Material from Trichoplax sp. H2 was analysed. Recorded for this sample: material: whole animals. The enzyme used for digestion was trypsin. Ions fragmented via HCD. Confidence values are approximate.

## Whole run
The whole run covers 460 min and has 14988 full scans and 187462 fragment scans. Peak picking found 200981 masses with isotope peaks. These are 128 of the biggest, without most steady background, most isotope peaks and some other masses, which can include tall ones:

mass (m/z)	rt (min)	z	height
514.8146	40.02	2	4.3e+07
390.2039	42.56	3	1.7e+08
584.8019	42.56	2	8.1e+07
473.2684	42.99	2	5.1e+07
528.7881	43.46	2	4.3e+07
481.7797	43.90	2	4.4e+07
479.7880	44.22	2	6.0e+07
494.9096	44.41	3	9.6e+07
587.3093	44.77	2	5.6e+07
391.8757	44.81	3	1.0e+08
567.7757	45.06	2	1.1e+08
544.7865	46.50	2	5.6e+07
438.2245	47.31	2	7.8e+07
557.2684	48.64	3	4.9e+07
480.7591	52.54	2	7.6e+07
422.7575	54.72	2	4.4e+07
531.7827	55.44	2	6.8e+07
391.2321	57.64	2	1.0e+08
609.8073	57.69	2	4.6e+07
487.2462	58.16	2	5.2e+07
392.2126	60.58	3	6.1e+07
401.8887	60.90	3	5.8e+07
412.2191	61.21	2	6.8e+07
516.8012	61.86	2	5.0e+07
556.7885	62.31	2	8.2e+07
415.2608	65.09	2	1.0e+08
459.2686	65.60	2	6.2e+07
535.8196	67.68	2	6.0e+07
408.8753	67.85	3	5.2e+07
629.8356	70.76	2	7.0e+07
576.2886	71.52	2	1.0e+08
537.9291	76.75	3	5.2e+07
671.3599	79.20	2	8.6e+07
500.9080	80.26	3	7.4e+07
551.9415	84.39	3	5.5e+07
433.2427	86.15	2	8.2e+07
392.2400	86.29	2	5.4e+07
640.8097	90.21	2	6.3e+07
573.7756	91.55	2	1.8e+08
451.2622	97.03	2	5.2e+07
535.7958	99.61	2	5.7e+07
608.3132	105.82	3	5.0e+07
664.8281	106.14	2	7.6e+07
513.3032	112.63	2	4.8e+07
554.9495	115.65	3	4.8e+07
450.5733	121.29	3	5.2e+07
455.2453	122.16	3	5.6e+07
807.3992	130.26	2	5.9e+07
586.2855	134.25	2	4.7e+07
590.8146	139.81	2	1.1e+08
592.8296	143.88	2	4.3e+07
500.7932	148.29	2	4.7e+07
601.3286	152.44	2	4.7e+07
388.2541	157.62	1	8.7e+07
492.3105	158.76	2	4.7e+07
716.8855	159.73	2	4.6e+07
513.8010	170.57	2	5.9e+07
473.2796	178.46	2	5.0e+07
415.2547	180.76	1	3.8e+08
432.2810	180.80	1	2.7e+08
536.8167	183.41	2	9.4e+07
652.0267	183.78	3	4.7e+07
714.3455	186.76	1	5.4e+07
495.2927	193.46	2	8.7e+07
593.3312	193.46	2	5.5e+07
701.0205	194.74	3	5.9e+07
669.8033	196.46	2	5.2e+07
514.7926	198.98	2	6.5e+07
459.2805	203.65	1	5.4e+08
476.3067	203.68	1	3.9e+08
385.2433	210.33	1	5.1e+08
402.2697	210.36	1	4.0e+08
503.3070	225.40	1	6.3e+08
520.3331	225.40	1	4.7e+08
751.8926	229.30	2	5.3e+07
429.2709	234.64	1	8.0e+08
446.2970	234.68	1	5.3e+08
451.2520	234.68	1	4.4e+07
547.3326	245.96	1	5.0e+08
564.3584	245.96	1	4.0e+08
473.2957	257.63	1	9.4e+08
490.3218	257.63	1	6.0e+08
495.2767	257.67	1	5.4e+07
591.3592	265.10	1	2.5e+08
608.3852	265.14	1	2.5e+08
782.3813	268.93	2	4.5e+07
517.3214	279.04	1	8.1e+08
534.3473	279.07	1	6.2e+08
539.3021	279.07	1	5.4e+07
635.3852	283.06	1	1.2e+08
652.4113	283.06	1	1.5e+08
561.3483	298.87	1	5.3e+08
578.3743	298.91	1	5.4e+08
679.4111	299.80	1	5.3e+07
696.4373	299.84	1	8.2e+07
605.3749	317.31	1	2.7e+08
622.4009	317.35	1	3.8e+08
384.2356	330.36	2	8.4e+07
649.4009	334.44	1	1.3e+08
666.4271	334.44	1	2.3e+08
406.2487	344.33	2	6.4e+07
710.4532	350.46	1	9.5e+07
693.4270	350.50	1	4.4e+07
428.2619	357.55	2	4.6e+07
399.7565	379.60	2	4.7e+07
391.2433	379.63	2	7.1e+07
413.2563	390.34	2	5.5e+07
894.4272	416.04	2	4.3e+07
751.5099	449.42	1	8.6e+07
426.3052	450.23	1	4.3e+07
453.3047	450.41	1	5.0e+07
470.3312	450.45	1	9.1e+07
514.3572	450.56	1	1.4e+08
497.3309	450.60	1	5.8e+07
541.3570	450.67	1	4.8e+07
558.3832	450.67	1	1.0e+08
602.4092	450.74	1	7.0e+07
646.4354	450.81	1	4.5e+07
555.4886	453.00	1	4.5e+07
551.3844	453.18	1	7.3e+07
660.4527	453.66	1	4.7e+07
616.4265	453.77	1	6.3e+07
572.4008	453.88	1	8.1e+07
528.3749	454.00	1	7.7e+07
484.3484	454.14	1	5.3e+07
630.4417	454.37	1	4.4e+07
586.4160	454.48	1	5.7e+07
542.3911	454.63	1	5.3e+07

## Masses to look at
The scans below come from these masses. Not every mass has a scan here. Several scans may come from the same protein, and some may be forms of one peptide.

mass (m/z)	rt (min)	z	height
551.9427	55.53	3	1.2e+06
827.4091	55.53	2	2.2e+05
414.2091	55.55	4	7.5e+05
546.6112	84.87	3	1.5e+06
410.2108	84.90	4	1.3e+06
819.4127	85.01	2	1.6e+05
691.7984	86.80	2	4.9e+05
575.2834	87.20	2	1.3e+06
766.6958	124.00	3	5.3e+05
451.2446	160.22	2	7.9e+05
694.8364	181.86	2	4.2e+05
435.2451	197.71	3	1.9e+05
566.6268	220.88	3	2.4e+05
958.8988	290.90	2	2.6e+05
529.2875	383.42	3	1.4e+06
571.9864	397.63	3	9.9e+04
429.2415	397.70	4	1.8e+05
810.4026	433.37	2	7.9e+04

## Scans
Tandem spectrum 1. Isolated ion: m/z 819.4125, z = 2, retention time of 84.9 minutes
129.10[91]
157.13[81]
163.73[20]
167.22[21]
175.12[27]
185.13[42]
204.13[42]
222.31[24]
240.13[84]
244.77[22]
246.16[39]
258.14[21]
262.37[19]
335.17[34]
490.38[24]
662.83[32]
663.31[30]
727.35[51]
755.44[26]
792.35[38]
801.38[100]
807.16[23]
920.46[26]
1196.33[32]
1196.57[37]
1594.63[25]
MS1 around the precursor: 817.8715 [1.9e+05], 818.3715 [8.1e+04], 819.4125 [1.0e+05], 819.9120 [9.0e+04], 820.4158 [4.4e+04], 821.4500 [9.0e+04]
Proposed peptides:
1. AIEKFEKEAQEMGK 99%
From: Elongation factor 1-alpha (TRIADDRAFT_36635, B3S9Z1, Trichoplax adhaerens)
Peak assignments:
ion	m/z
y1-H2O	129.10
a2	157.13
b2	185.13
y2	204.13
internal EK-H2O	240.13
internal EK	258.14
y3	335.17
y11^2	662.83
y6	663.31
y12^2	727.35
y7	792.35
y8	920.46
y10	1196.57

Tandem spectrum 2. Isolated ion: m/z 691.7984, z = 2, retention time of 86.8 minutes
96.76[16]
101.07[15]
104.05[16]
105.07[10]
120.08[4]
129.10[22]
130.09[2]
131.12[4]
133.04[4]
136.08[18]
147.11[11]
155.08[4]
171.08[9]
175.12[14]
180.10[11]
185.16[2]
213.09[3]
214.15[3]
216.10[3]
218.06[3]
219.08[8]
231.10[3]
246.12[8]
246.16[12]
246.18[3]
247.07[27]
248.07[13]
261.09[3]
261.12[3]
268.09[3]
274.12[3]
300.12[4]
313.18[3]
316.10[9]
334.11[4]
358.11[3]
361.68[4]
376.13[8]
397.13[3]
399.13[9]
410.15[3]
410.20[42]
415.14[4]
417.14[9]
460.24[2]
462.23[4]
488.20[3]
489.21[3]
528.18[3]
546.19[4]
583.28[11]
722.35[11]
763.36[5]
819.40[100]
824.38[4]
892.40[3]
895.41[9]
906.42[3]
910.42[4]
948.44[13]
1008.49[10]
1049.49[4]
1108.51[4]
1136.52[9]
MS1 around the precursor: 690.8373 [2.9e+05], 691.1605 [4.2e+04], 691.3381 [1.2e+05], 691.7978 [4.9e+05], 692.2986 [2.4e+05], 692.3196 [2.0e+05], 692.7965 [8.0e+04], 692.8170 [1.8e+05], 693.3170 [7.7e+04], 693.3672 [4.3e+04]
Proposed peptides:
1. MDSTEPPYSEAR 99%
From: Elongation factor 1-alpha (TRIADDRAFT_36635, B3S9Z1, Trichoplax adhaerens)
Peak assignments:
ion	m/z
Imm-M	104.05
Imm-Y	136.08
y1	175.12
internal TE-H2O	213.09
a2	219.08
internal TE	231.10
y2	246.16
b2	247.07
internal PY	261.12
b3-H2O	316.10
b3	334.11
y6^2	361.68
y7^2	410.20
b4-H2O	417.14
y4	462.23
b5-H2O	546.19
y6	722.35
y7	819.40
y8	948.44
y9	1049.49
y10	1136.52

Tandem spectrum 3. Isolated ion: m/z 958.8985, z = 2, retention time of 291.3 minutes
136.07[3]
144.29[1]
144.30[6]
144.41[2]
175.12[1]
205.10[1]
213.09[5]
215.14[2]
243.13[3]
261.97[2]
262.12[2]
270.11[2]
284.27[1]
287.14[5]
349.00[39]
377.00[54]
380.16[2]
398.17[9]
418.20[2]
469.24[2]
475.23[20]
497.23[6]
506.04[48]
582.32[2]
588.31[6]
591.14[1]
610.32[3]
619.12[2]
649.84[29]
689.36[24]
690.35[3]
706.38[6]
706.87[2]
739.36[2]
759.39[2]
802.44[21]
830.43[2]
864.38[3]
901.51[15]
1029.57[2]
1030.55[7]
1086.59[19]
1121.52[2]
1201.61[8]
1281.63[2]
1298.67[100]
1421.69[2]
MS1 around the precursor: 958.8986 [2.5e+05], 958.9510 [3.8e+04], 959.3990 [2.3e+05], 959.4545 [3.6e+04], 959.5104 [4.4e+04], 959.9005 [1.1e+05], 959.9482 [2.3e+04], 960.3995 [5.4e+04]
Proposed peptides: unidentified

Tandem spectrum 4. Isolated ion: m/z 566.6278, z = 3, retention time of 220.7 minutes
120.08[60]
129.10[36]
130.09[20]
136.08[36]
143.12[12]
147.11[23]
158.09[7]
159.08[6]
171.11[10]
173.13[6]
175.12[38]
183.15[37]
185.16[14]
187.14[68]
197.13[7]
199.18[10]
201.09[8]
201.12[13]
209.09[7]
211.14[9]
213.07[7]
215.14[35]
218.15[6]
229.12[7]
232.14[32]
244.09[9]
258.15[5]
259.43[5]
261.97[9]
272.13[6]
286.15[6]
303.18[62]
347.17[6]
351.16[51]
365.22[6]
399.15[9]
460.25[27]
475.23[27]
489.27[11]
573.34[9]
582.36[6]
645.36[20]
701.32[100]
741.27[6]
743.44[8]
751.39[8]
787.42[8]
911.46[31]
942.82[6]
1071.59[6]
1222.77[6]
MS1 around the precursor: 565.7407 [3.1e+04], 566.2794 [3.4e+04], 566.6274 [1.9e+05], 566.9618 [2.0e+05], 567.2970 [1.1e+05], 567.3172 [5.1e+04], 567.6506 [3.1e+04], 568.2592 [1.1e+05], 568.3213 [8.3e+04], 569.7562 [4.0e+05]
Proposed peptides: no confident match

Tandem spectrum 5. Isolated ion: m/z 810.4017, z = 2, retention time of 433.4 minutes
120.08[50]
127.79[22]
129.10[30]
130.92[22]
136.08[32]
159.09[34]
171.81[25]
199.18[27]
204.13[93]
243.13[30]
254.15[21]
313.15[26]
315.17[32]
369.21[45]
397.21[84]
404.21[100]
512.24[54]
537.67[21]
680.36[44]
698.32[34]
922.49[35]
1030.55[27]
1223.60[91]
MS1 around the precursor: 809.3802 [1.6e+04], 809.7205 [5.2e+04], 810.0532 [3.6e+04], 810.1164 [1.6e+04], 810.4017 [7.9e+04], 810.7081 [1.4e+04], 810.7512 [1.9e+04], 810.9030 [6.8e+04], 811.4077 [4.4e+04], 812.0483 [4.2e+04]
Proposed peptides:
1. [-17.0265]-QSVVDWIEYIAEGK 90%
From: UDP-glucuronosyltransferase (TRIADDRAFT_30812, B3S845, Trichoplax adhaerens)
Peak assignments:
ion	m/z
y1-H2O	129.10
Imm-Y	136.08
Imm-W	159.09
y2	204.13
internal IE	243.13
y3-H2O	315.17
a4	369.21
b4	397.21
y4	404.21
b5	512.24
y6	680.36
b6	698.32
y8	922.49
y10	1223.60

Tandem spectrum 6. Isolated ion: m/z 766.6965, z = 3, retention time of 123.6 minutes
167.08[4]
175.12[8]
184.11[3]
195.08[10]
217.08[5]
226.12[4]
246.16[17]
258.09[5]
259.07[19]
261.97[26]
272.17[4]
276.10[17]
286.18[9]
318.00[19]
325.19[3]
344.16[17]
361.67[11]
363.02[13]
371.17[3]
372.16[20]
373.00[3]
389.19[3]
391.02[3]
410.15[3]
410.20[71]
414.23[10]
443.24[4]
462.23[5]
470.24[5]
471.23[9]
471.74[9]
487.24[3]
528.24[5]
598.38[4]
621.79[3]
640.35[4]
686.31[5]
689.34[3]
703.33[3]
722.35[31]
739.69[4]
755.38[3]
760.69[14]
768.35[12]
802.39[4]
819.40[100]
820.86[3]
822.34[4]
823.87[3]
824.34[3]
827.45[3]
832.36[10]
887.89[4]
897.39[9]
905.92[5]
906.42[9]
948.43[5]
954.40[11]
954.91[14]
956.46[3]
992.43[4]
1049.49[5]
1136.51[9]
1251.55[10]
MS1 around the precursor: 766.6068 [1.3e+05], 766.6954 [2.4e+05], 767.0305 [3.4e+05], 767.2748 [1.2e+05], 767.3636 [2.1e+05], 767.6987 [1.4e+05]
Relative to scan 2, the neutral mass is about 915.49 Da heavier. The peaks in common include that scan's y4, y6, y6^2, y7, y7^2, y8, y9 and y10.
Proposed peptides:
1. QM[+15.9949]IVGINKM[+15.9949]DSTEPPYSEAR 99%
From: Elongation factor 1-alpha (TRIADDRAFT_36635, B3S9Z1, Trichoplax adhaerens)
Peak assignments:
ion	m/z
y1	175.12
internal SE	217.08
y2	246.16
b2-H2O	258.09
b2-NH3	259.07
b2	276.10
b3-CH4SO	325.19
y6^2	361.67
b3-H2O	371.17
b3-NH3	372.16
b3	389.19
y7^2	410.20
y4	462.23
b4-H2O	470.24
b4-NH3	471.23
b5-NH3	528.24
b6-H2O	640.35
y6	722.35
b7-NH3	755.38
precursor-H2O^3	760.69
y7	819.40
y14^2	820.86
y16^2	905.92
y16^2+i	906.42
y8	948.43
y9	1049.49
y10	1136.51
y11	1251.55

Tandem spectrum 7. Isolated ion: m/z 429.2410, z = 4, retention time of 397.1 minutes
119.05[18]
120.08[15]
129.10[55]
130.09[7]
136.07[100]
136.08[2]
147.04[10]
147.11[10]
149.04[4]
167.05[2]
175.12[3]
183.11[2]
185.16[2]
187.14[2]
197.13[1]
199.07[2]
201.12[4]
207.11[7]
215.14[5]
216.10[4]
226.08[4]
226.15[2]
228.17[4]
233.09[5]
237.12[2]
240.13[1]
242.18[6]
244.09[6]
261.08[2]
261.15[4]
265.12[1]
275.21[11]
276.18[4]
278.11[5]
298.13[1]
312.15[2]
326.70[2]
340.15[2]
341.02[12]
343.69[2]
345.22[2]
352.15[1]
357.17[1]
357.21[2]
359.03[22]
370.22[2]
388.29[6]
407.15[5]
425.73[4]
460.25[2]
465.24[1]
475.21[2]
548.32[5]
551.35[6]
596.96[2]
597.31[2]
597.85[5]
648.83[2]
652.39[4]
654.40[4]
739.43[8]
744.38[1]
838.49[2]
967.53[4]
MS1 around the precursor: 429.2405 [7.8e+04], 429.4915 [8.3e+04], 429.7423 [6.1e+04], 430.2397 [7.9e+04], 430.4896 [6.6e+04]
Proposed peptides:
1. YNEIVKEVSTYIKK 99%
From: Elongation factor 1-alpha (TRIADDRAFT_36635, B3S9Z1, Trichoplax adhaerens)
Peak assignments:
ion	m/z
y1-H2O	129.10
y1-NH3	130.09
Imm-Y	136.07
y1	147.11
internal NE-CO	216.10
internal NE-H2O	226.08
internal VK	228.17
internal TY-CO	237.12
internal IK	242.18
internal NE	244.09
b2-NH3	261.08
internal TY	265.12
y2	275.21
y4^2	276.18
b2	278.11
y5^2	326.70
internal STY	352.15
internal NEI	357.17
internal VKE	357.21
y6^2	370.22
y3	388.29
b3	407.15
y9^2	548.32
y4	551.35
y10^2	597.85
y5	652.39
y11^2	654.40
y6	739.43
y7	838.49
y8	967.53

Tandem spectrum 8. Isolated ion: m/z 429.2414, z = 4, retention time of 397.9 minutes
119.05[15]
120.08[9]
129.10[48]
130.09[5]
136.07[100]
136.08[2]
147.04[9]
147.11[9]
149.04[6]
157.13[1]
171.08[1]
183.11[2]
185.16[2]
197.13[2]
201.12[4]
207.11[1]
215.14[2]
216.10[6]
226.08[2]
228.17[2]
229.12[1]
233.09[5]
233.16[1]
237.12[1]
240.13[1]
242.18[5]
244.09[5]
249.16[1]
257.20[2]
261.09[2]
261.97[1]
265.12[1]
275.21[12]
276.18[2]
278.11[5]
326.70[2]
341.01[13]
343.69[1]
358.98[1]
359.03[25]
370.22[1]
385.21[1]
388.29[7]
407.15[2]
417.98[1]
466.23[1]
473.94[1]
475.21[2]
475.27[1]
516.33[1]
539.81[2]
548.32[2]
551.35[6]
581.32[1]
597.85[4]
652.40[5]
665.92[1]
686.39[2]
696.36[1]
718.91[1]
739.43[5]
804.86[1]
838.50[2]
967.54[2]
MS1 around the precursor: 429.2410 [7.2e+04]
The same precursor as scan 7. Recurring here: that scan's y5, y5^2, y6, y6^2, y7, y8, y9^2 and y10^2.
Proposed peptides:
1. YNEIVKEVSTYIKK 99%
From: Elongation factor 1-alpha (TRIADDRAFT_36635, B3S9Z1, Trichoplax adhaerens)
Peak assignments:
ion	m/z
y1-H2O	129.10
y1-NH3	130.09
Imm-Y	136.07
y1	147.11
internal EV-CO	201.12
internal NE-CO	216.10
internal NE-H2O	226.08
internal VK	228.17
internal EV	229.12
internal TY-CO	237.12
internal IK	242.18
internal NE	244.09
y2-H2O	257.20
b2-NH3	261.09
internal TY	265.12
y2	275.21
y4^2	276.18
b2	278.11
y5^2	326.70
y6^2	370.22
y3	388.29
b3	407.15
y8-H2O^2	475.27
y9-NH3^2	539.81
y9^2	548.32
y4	551.35
y10^2	597.85
y5	652.40
y12^2	718.91
y6	739.43
y7	838.50
y8	967.54

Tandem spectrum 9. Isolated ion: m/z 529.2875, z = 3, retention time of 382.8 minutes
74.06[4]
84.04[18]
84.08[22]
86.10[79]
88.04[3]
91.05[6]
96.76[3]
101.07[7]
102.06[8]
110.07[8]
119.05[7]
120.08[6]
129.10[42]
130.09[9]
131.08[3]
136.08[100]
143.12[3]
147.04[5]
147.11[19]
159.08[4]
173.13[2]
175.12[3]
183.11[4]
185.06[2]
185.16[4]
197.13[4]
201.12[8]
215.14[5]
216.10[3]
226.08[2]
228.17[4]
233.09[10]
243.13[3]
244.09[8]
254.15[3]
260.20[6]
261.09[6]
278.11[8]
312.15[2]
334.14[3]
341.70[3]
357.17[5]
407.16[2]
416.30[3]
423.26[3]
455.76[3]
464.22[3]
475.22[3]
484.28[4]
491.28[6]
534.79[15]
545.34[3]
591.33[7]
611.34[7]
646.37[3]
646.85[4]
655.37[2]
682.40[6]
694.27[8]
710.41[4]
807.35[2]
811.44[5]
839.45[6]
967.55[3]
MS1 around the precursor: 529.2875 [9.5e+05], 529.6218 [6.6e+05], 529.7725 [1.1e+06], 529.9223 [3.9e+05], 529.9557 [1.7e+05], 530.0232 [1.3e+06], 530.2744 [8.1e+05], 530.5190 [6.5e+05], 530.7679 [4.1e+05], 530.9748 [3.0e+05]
Against scan 7, this peptide measures about 128.09 Da lighter. The peaks in common include scan 7's b2, b3 and y1. Moved by the same mass: scan 7's y3 to 260.20 (y2 here), y4 to 423.26 (y3 here), y6 to 611.34 (y5 here), y7 to 710.41 (y6 here), y8 to 839.45 (y7 here).
Proposed peptides:
1. YNEIVKEVSTYIK 99%
From: Elongation factor 1-alpha (TRIADDRAFT_36635, B3S9Z1, Trichoplax adhaerens)
Peak assignments:
ion	m/z
y1^2	74.06
Imm-E-H2O	84.04
Imm-K-NH3	84.08
Imm-L/I	86.10
Imm-E	102.06
y1-H2O	129.10
y1-NH3	130.09
Imm-Y	136.08
y1	147.11
internal EI-CO	215.14
internal NE-CO	216.10
internal NE-H2O	226.08
internal VK	228.17
internal EI	243.13
internal NE	244.09
y2	260.20
b2-NH3	261.09
b2	278.11
internal NEI	357.17
b3	407.16
y3	423.26
y8^2	484.28
y5	611.34
y11-NH3^2	646.37
y6	710.41
y7	839.45
y8	967.55
Likely co-fragmented peptide: DDKYGDLQISAVEHELRK (4+, m/z 529.77): y3 416.30, y4 545.34, y5 682.40, b6 694.27, b7 807.35, y6 811.44

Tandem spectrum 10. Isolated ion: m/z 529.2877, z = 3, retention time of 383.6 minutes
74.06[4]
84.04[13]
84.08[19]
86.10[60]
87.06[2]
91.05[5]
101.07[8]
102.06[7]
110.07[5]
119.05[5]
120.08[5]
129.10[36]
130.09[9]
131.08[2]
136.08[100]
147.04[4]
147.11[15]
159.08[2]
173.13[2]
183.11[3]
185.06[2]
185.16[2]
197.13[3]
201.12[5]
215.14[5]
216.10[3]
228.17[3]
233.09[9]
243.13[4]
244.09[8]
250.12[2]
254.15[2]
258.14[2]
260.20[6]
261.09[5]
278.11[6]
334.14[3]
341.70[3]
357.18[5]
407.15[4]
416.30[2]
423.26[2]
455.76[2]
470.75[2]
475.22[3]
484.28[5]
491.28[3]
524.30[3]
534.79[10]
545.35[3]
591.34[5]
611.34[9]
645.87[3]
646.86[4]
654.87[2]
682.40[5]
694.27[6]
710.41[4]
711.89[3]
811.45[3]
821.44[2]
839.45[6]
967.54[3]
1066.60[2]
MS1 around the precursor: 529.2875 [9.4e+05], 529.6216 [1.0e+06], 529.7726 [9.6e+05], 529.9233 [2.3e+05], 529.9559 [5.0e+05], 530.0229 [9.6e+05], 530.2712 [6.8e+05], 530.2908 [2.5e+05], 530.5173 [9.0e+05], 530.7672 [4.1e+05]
Same precursor as scan 9. Shared peaks include scan 9's y1^2, y2, y3, y5, y6, y7, y8 and y8^2.
Proposed peptides:
1. YNEIVKEVSTYIK 99%
From: Elongation factor 1-alpha (TRIADDRAFT_36635, B3S9Z1, Trichoplax adhaerens)
Peak assignments:
ion	m/z
y1^2	74.06
Imm-E-H2O	84.04
Imm-K-NH3	84.08
Imm-L/I	86.10
Imm-N	87.06
Imm-E	102.06
y1-H2O	129.10
y1-NH3	130.09
Imm-Y	136.08
y1	147.11
internal EI-CO	215.14
internal NE-CO	216.10
internal VK	228.17
internal EI	243.13
internal NE	244.09
a2	250.12
internal KE	258.14
y2	260.20
b2-NH3	261.09
b2	278.11
internal NEI	357.18
b3	407.15
y3	423.26
y8^2	484.28
y4	524.30
y5	611.34
y11-H2O^2	645.87
y11^2	654.87
y6	710.41
y12^2	711.89
y7-H2O	821.44
y7	839.45
y8	967.54
y9	1066.60

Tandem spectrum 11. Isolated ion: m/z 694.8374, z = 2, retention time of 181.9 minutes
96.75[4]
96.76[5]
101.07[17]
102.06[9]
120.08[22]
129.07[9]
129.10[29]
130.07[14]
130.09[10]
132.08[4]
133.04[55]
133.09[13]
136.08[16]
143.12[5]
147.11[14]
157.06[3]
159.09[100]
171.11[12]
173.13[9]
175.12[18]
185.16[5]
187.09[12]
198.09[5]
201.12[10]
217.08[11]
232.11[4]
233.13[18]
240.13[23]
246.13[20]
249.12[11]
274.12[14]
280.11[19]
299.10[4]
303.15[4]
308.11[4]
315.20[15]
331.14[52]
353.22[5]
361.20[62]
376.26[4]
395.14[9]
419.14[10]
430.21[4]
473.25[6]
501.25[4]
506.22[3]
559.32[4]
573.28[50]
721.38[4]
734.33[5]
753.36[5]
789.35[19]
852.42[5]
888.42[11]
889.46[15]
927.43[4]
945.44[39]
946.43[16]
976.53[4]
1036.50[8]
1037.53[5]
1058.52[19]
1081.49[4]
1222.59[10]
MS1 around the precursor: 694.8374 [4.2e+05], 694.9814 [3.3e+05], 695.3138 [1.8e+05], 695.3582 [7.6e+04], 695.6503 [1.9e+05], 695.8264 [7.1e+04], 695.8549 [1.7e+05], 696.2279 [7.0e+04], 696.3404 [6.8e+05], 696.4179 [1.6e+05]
Proposed peptides:
1. VAC[+57.0215]LGVTDPDWR 99%
From: Intraflagellar transport protein 122 homolog (TRIADDRAFT_63833, B3RUN6, Trichoplax adhaerens)
Peak assignments:
ion	m/z
Imm-C(cam)	133.04
a2	143.12
Imm-W	159.09
b2	171.11
internal VT-CO	173.13
y1	175.12
internal VT	201.12
internal TD	217.08
internal C[+57.0215]L-CO	246.13
internal C[+57.0215]L	274.12
a3	303.15
b3	331.14
y2	361.20
internal C[+57.0215]LGV	430.21
a5	473.25
b5	501.25
y4	573.28
y6	789.35
y7	888.42
y8-H2O	927.43
y8	945.44
y9	1058.52

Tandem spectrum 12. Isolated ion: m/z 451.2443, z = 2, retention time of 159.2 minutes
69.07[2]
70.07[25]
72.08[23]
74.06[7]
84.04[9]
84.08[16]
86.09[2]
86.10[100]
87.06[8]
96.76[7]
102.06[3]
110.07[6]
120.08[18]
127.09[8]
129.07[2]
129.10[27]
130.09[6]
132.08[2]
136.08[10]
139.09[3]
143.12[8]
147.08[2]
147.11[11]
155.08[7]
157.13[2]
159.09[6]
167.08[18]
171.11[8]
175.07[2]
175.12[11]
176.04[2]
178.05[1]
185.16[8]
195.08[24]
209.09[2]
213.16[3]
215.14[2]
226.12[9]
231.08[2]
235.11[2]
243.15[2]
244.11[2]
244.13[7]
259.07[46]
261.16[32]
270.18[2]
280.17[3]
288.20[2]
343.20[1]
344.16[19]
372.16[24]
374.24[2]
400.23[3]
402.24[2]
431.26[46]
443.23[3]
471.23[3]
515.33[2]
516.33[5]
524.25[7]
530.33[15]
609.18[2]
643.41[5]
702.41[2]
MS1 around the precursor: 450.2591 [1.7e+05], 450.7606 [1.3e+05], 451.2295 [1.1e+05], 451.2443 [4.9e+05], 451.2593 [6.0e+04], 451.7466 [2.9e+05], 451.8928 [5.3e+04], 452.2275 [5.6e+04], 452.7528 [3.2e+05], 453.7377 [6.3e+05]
Proposed peptides:
1. [-17.0265]-QM[+15.9949]IVGINK 99%
From: Elongation factor 1-alpha (TRIADDRAFT_36635, B3S9Z1, Trichoplax adhaerens)
Peak assignments:
ion	m/z
Imm-V	72.08
a1	84.04
Imm-K-NH3	84.08
Imm-L/I	86.10
Imm-N	87.06
y1-H2O	129.10
y1-NH3	130.09
internal GI-CO	143.12
y1	147.11
internal GI	171.11
internal IV-CO	185.16
b2-CH4SO	195.08
internal IV	213.16
a2	231.08
y2-H2O	243.15
y2-NH3	244.13
b2	259.07
y2	261.16
internal IVG	270.18
a3	344.16
b3	372.16
y3	374.24
y4	431.26
a4	443.23
b4	471.23
y5	530.33
y6	643.41

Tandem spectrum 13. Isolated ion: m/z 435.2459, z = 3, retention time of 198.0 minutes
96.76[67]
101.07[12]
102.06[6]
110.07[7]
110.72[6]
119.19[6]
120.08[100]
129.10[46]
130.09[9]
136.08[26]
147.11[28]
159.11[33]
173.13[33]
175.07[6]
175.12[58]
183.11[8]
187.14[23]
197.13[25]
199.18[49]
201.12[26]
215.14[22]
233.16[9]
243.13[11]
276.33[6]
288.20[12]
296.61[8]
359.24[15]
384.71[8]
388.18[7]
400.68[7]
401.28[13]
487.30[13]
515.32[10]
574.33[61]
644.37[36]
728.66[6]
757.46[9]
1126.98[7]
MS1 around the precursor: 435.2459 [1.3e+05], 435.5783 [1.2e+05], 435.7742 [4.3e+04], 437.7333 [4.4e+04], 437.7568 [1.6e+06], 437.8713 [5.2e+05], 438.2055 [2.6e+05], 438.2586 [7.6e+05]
Proposed peptides: none found

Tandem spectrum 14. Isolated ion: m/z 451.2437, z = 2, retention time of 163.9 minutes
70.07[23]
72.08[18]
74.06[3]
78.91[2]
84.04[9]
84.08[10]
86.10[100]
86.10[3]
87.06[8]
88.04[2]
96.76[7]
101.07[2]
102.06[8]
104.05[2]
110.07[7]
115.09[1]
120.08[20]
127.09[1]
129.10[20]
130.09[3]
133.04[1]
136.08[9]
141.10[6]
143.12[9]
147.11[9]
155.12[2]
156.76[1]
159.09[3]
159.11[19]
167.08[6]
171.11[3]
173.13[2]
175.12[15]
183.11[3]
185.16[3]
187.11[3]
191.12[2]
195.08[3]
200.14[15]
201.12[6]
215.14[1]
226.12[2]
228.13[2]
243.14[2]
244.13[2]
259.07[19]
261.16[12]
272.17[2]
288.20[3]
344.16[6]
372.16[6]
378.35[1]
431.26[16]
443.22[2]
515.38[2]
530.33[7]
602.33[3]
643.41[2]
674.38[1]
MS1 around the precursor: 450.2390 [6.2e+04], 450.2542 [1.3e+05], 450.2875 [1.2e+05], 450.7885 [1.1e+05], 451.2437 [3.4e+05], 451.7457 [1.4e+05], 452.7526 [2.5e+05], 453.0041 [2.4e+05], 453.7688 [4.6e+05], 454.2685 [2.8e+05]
Same precursor as scan 12, but 5 min later. Recurring here: scan 12's b2, b3, y1, y2, y4, y5 and y6.
Proposed peptides:
1. [-17.0265]-QM[+15.9949]IVGINK 99%
From: Elongation factor 1-alpha (TRIADDRAFT_36635, B3S9Z1, Trichoplax adhaerens)
Peak assignments:
ion	m/z
Imm-V	72.08
a1	84.04
Imm-K-NH3	84.08
Imm-L/I	86.10
Imm-N	87.06
Imm-Q	101.07
Imm-M	104.05
y1-H2O	129.10
y1-NH3	130.09
internal GI-CO	143.12
y1	147.11
internal GI	171.11
b2-CH4SO	195.08
internal IN-CO	200.14
internal IN	228.13
y2-NH3	244.13
b2	259.07
y2	261.16
a3	344.16
b3	372.16
y4	431.26
y5	530.33
y6	643.41

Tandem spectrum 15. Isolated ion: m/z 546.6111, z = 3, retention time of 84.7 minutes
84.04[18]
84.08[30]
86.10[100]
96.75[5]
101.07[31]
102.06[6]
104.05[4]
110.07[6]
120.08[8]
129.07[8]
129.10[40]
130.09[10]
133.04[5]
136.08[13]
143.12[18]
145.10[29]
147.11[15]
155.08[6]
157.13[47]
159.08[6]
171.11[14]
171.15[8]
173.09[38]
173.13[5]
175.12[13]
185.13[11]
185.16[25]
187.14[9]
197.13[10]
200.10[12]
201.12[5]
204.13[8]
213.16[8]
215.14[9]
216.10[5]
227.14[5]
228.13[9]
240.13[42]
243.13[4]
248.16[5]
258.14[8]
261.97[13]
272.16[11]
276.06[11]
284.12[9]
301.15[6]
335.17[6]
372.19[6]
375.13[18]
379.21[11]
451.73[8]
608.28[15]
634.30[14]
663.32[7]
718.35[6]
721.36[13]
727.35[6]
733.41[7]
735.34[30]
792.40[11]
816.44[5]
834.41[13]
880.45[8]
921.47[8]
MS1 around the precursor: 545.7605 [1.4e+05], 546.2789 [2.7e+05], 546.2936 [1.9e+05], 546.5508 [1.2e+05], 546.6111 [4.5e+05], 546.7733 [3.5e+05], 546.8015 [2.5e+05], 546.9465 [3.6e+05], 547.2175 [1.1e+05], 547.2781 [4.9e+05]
Same neutral mass as scan 1, in a different charge state and at about the same time. Shared peaks include scan 1's b2, y2, y3 and y12^2.
Proposed peptides:
1. AIEKFEKEAQEMGK 90%
From: Elongation factor 1-alpha (TRIADDRAFT_36635, B3S9Z1, Trichoplax adhaerens)
Peak assignments:
ion	m/z
Imm-E-H2O	84.04
Imm-K-NH3	84.08
Imm-L/I	86.10
Imm-Q	101.07
Imm-E	102.06
Imm-M	104.05
Imm-F	120.08
y1-H2O	129.10
y1-NH3	130.09
y1	147.11
a2	157.13
b2	185.13
y2	204.13
y3	335.17
y8-H2O^2	451.73
y12-H2O^2	718.35
y12^2	727.35
Likely co-fragmented peptide: TAQAINDFGR (2+, m/z 546.77): b2 173.09, y1 175.12, b3 301.15, b4 372.19, y3 379.21, y5 608.28, y6 721.36, y7 792.40

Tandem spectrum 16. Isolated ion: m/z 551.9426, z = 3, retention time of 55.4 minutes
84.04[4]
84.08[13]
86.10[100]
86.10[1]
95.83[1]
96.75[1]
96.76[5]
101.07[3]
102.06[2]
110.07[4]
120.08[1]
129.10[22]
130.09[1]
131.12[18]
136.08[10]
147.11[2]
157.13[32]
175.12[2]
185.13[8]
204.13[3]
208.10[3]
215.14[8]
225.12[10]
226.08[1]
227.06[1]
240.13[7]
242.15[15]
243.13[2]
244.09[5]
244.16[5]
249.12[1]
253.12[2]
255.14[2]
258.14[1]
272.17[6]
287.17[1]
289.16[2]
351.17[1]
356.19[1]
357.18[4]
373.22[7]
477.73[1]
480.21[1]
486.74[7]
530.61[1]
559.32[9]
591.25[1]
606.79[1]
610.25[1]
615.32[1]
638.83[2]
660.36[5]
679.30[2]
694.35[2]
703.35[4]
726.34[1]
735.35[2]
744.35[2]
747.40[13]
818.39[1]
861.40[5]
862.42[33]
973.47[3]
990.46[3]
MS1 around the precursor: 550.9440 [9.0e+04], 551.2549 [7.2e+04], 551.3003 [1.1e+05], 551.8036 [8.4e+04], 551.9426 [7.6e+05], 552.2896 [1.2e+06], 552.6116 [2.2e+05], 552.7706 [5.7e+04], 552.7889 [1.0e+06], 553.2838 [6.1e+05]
Against scan 15, the neutral mass is about 15.99 Da heavier. The peaks in common include scan 15's b2, y1 and y2. Shifted by that mass, divided by the ion's charge: scan 15's y3 to 351.17, y12^2 to 735.35.
Proposed peptides:
1. AIEKFEKEAQEM[+15.9949]GK 99%
From: Elongation factor 1-alpha (TRIADDRAFT_36635, B3S9Z1, Trichoplax adhaerens)
Peak assignments:
ion	m/z
Imm-E-H2O	84.04
Imm-K-NH3	84.08
Imm-L/I	86.10
Imm-Q	101.07
Imm-E	102.06
Imm-F	120.08
y1-H2O	129.10
y1-NH3	130.09
y1	147.11
a2	157.13
b2	185.13
y2	204.13
y3-CH4SO	287.17
y3	351.17
y4	480.21
precursor-CH4SO^3	530.61
y10^2	606.79
y6	679.30
y12-CH4SO^2	703.35
y12-H2O^2	726.34
y12^2	735.35
y7-CH4SO	744.35

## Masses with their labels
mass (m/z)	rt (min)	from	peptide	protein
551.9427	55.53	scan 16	AIEKFEKEAQEM[+15.9949]GK	Elongation factor 1-alpha (B3S9Z1)
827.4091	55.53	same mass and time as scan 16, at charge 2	AIEKFEKEAQEM[+15.9949]GK	Elongation factor 1-alpha (B3S9Z1)
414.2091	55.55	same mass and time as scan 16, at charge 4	AIEKFEKEAQEM[+15.9949]GK	Elongation factor 1-alpha (B3S9Z1)
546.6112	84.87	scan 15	AIEKFEKEAQEMGK	Elongation factor 1-alpha (B3S9Z1)
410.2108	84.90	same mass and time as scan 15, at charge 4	AIEKFEKEAQEMGK	Elongation factor 1-alpha (B3S9Z1)
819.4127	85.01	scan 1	AIEKFEKEAQEMGK	Elongation factor 1-alpha (B3S9Z1)
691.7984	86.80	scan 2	MDSTEPPYSEAR	Elongation factor 1-alpha (B3S9Z1)
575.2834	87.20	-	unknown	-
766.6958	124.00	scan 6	QM[+15.9949]IVGINKM[+15.9949]DSTEPPYSEAR	Elongation factor 1-alpha (B3S9Z1)
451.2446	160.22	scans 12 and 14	[-17.0265]-QM[+15.9949]IVGINK	Elongation factor 1-alpha (B3S9Z1)
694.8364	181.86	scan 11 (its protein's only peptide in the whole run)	VAC[+57.0215]LGVTDPDWR	Intraflagellar transport protein 122 homolog (B3RUN6) (rests on one peptide)
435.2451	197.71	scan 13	unknown	-
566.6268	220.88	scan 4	unknown	-
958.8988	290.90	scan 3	unknown	-
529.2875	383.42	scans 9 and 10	YNEIVKEVSTYIK	Elongation factor 1-alpha (B3S9Z1)
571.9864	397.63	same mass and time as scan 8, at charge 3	YNEIVKEVSTYIKK	Elongation factor 1-alpha (B3S9Z1)
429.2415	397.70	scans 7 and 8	YNEIVKEVSTYIKK	Elongation factor 1-alpha (B3S9Z1)
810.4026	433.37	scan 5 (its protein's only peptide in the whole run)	[-17.0265]-QSVVDWIEYIAEGK	UDP-glucuronosyltransferase (B3S845) (rests on one peptide)

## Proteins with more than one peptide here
- Scans 1, 2, 6, 7, 8, 9, 10, 12, 14, 15 and 16: 6 peptides of Elongation factor 1-alpha (TRIADDRAFT_36635, B3S9Z1, Trichoplax adhaerens). These scans cover residues 38-51 and 147-180 of its 462 residues.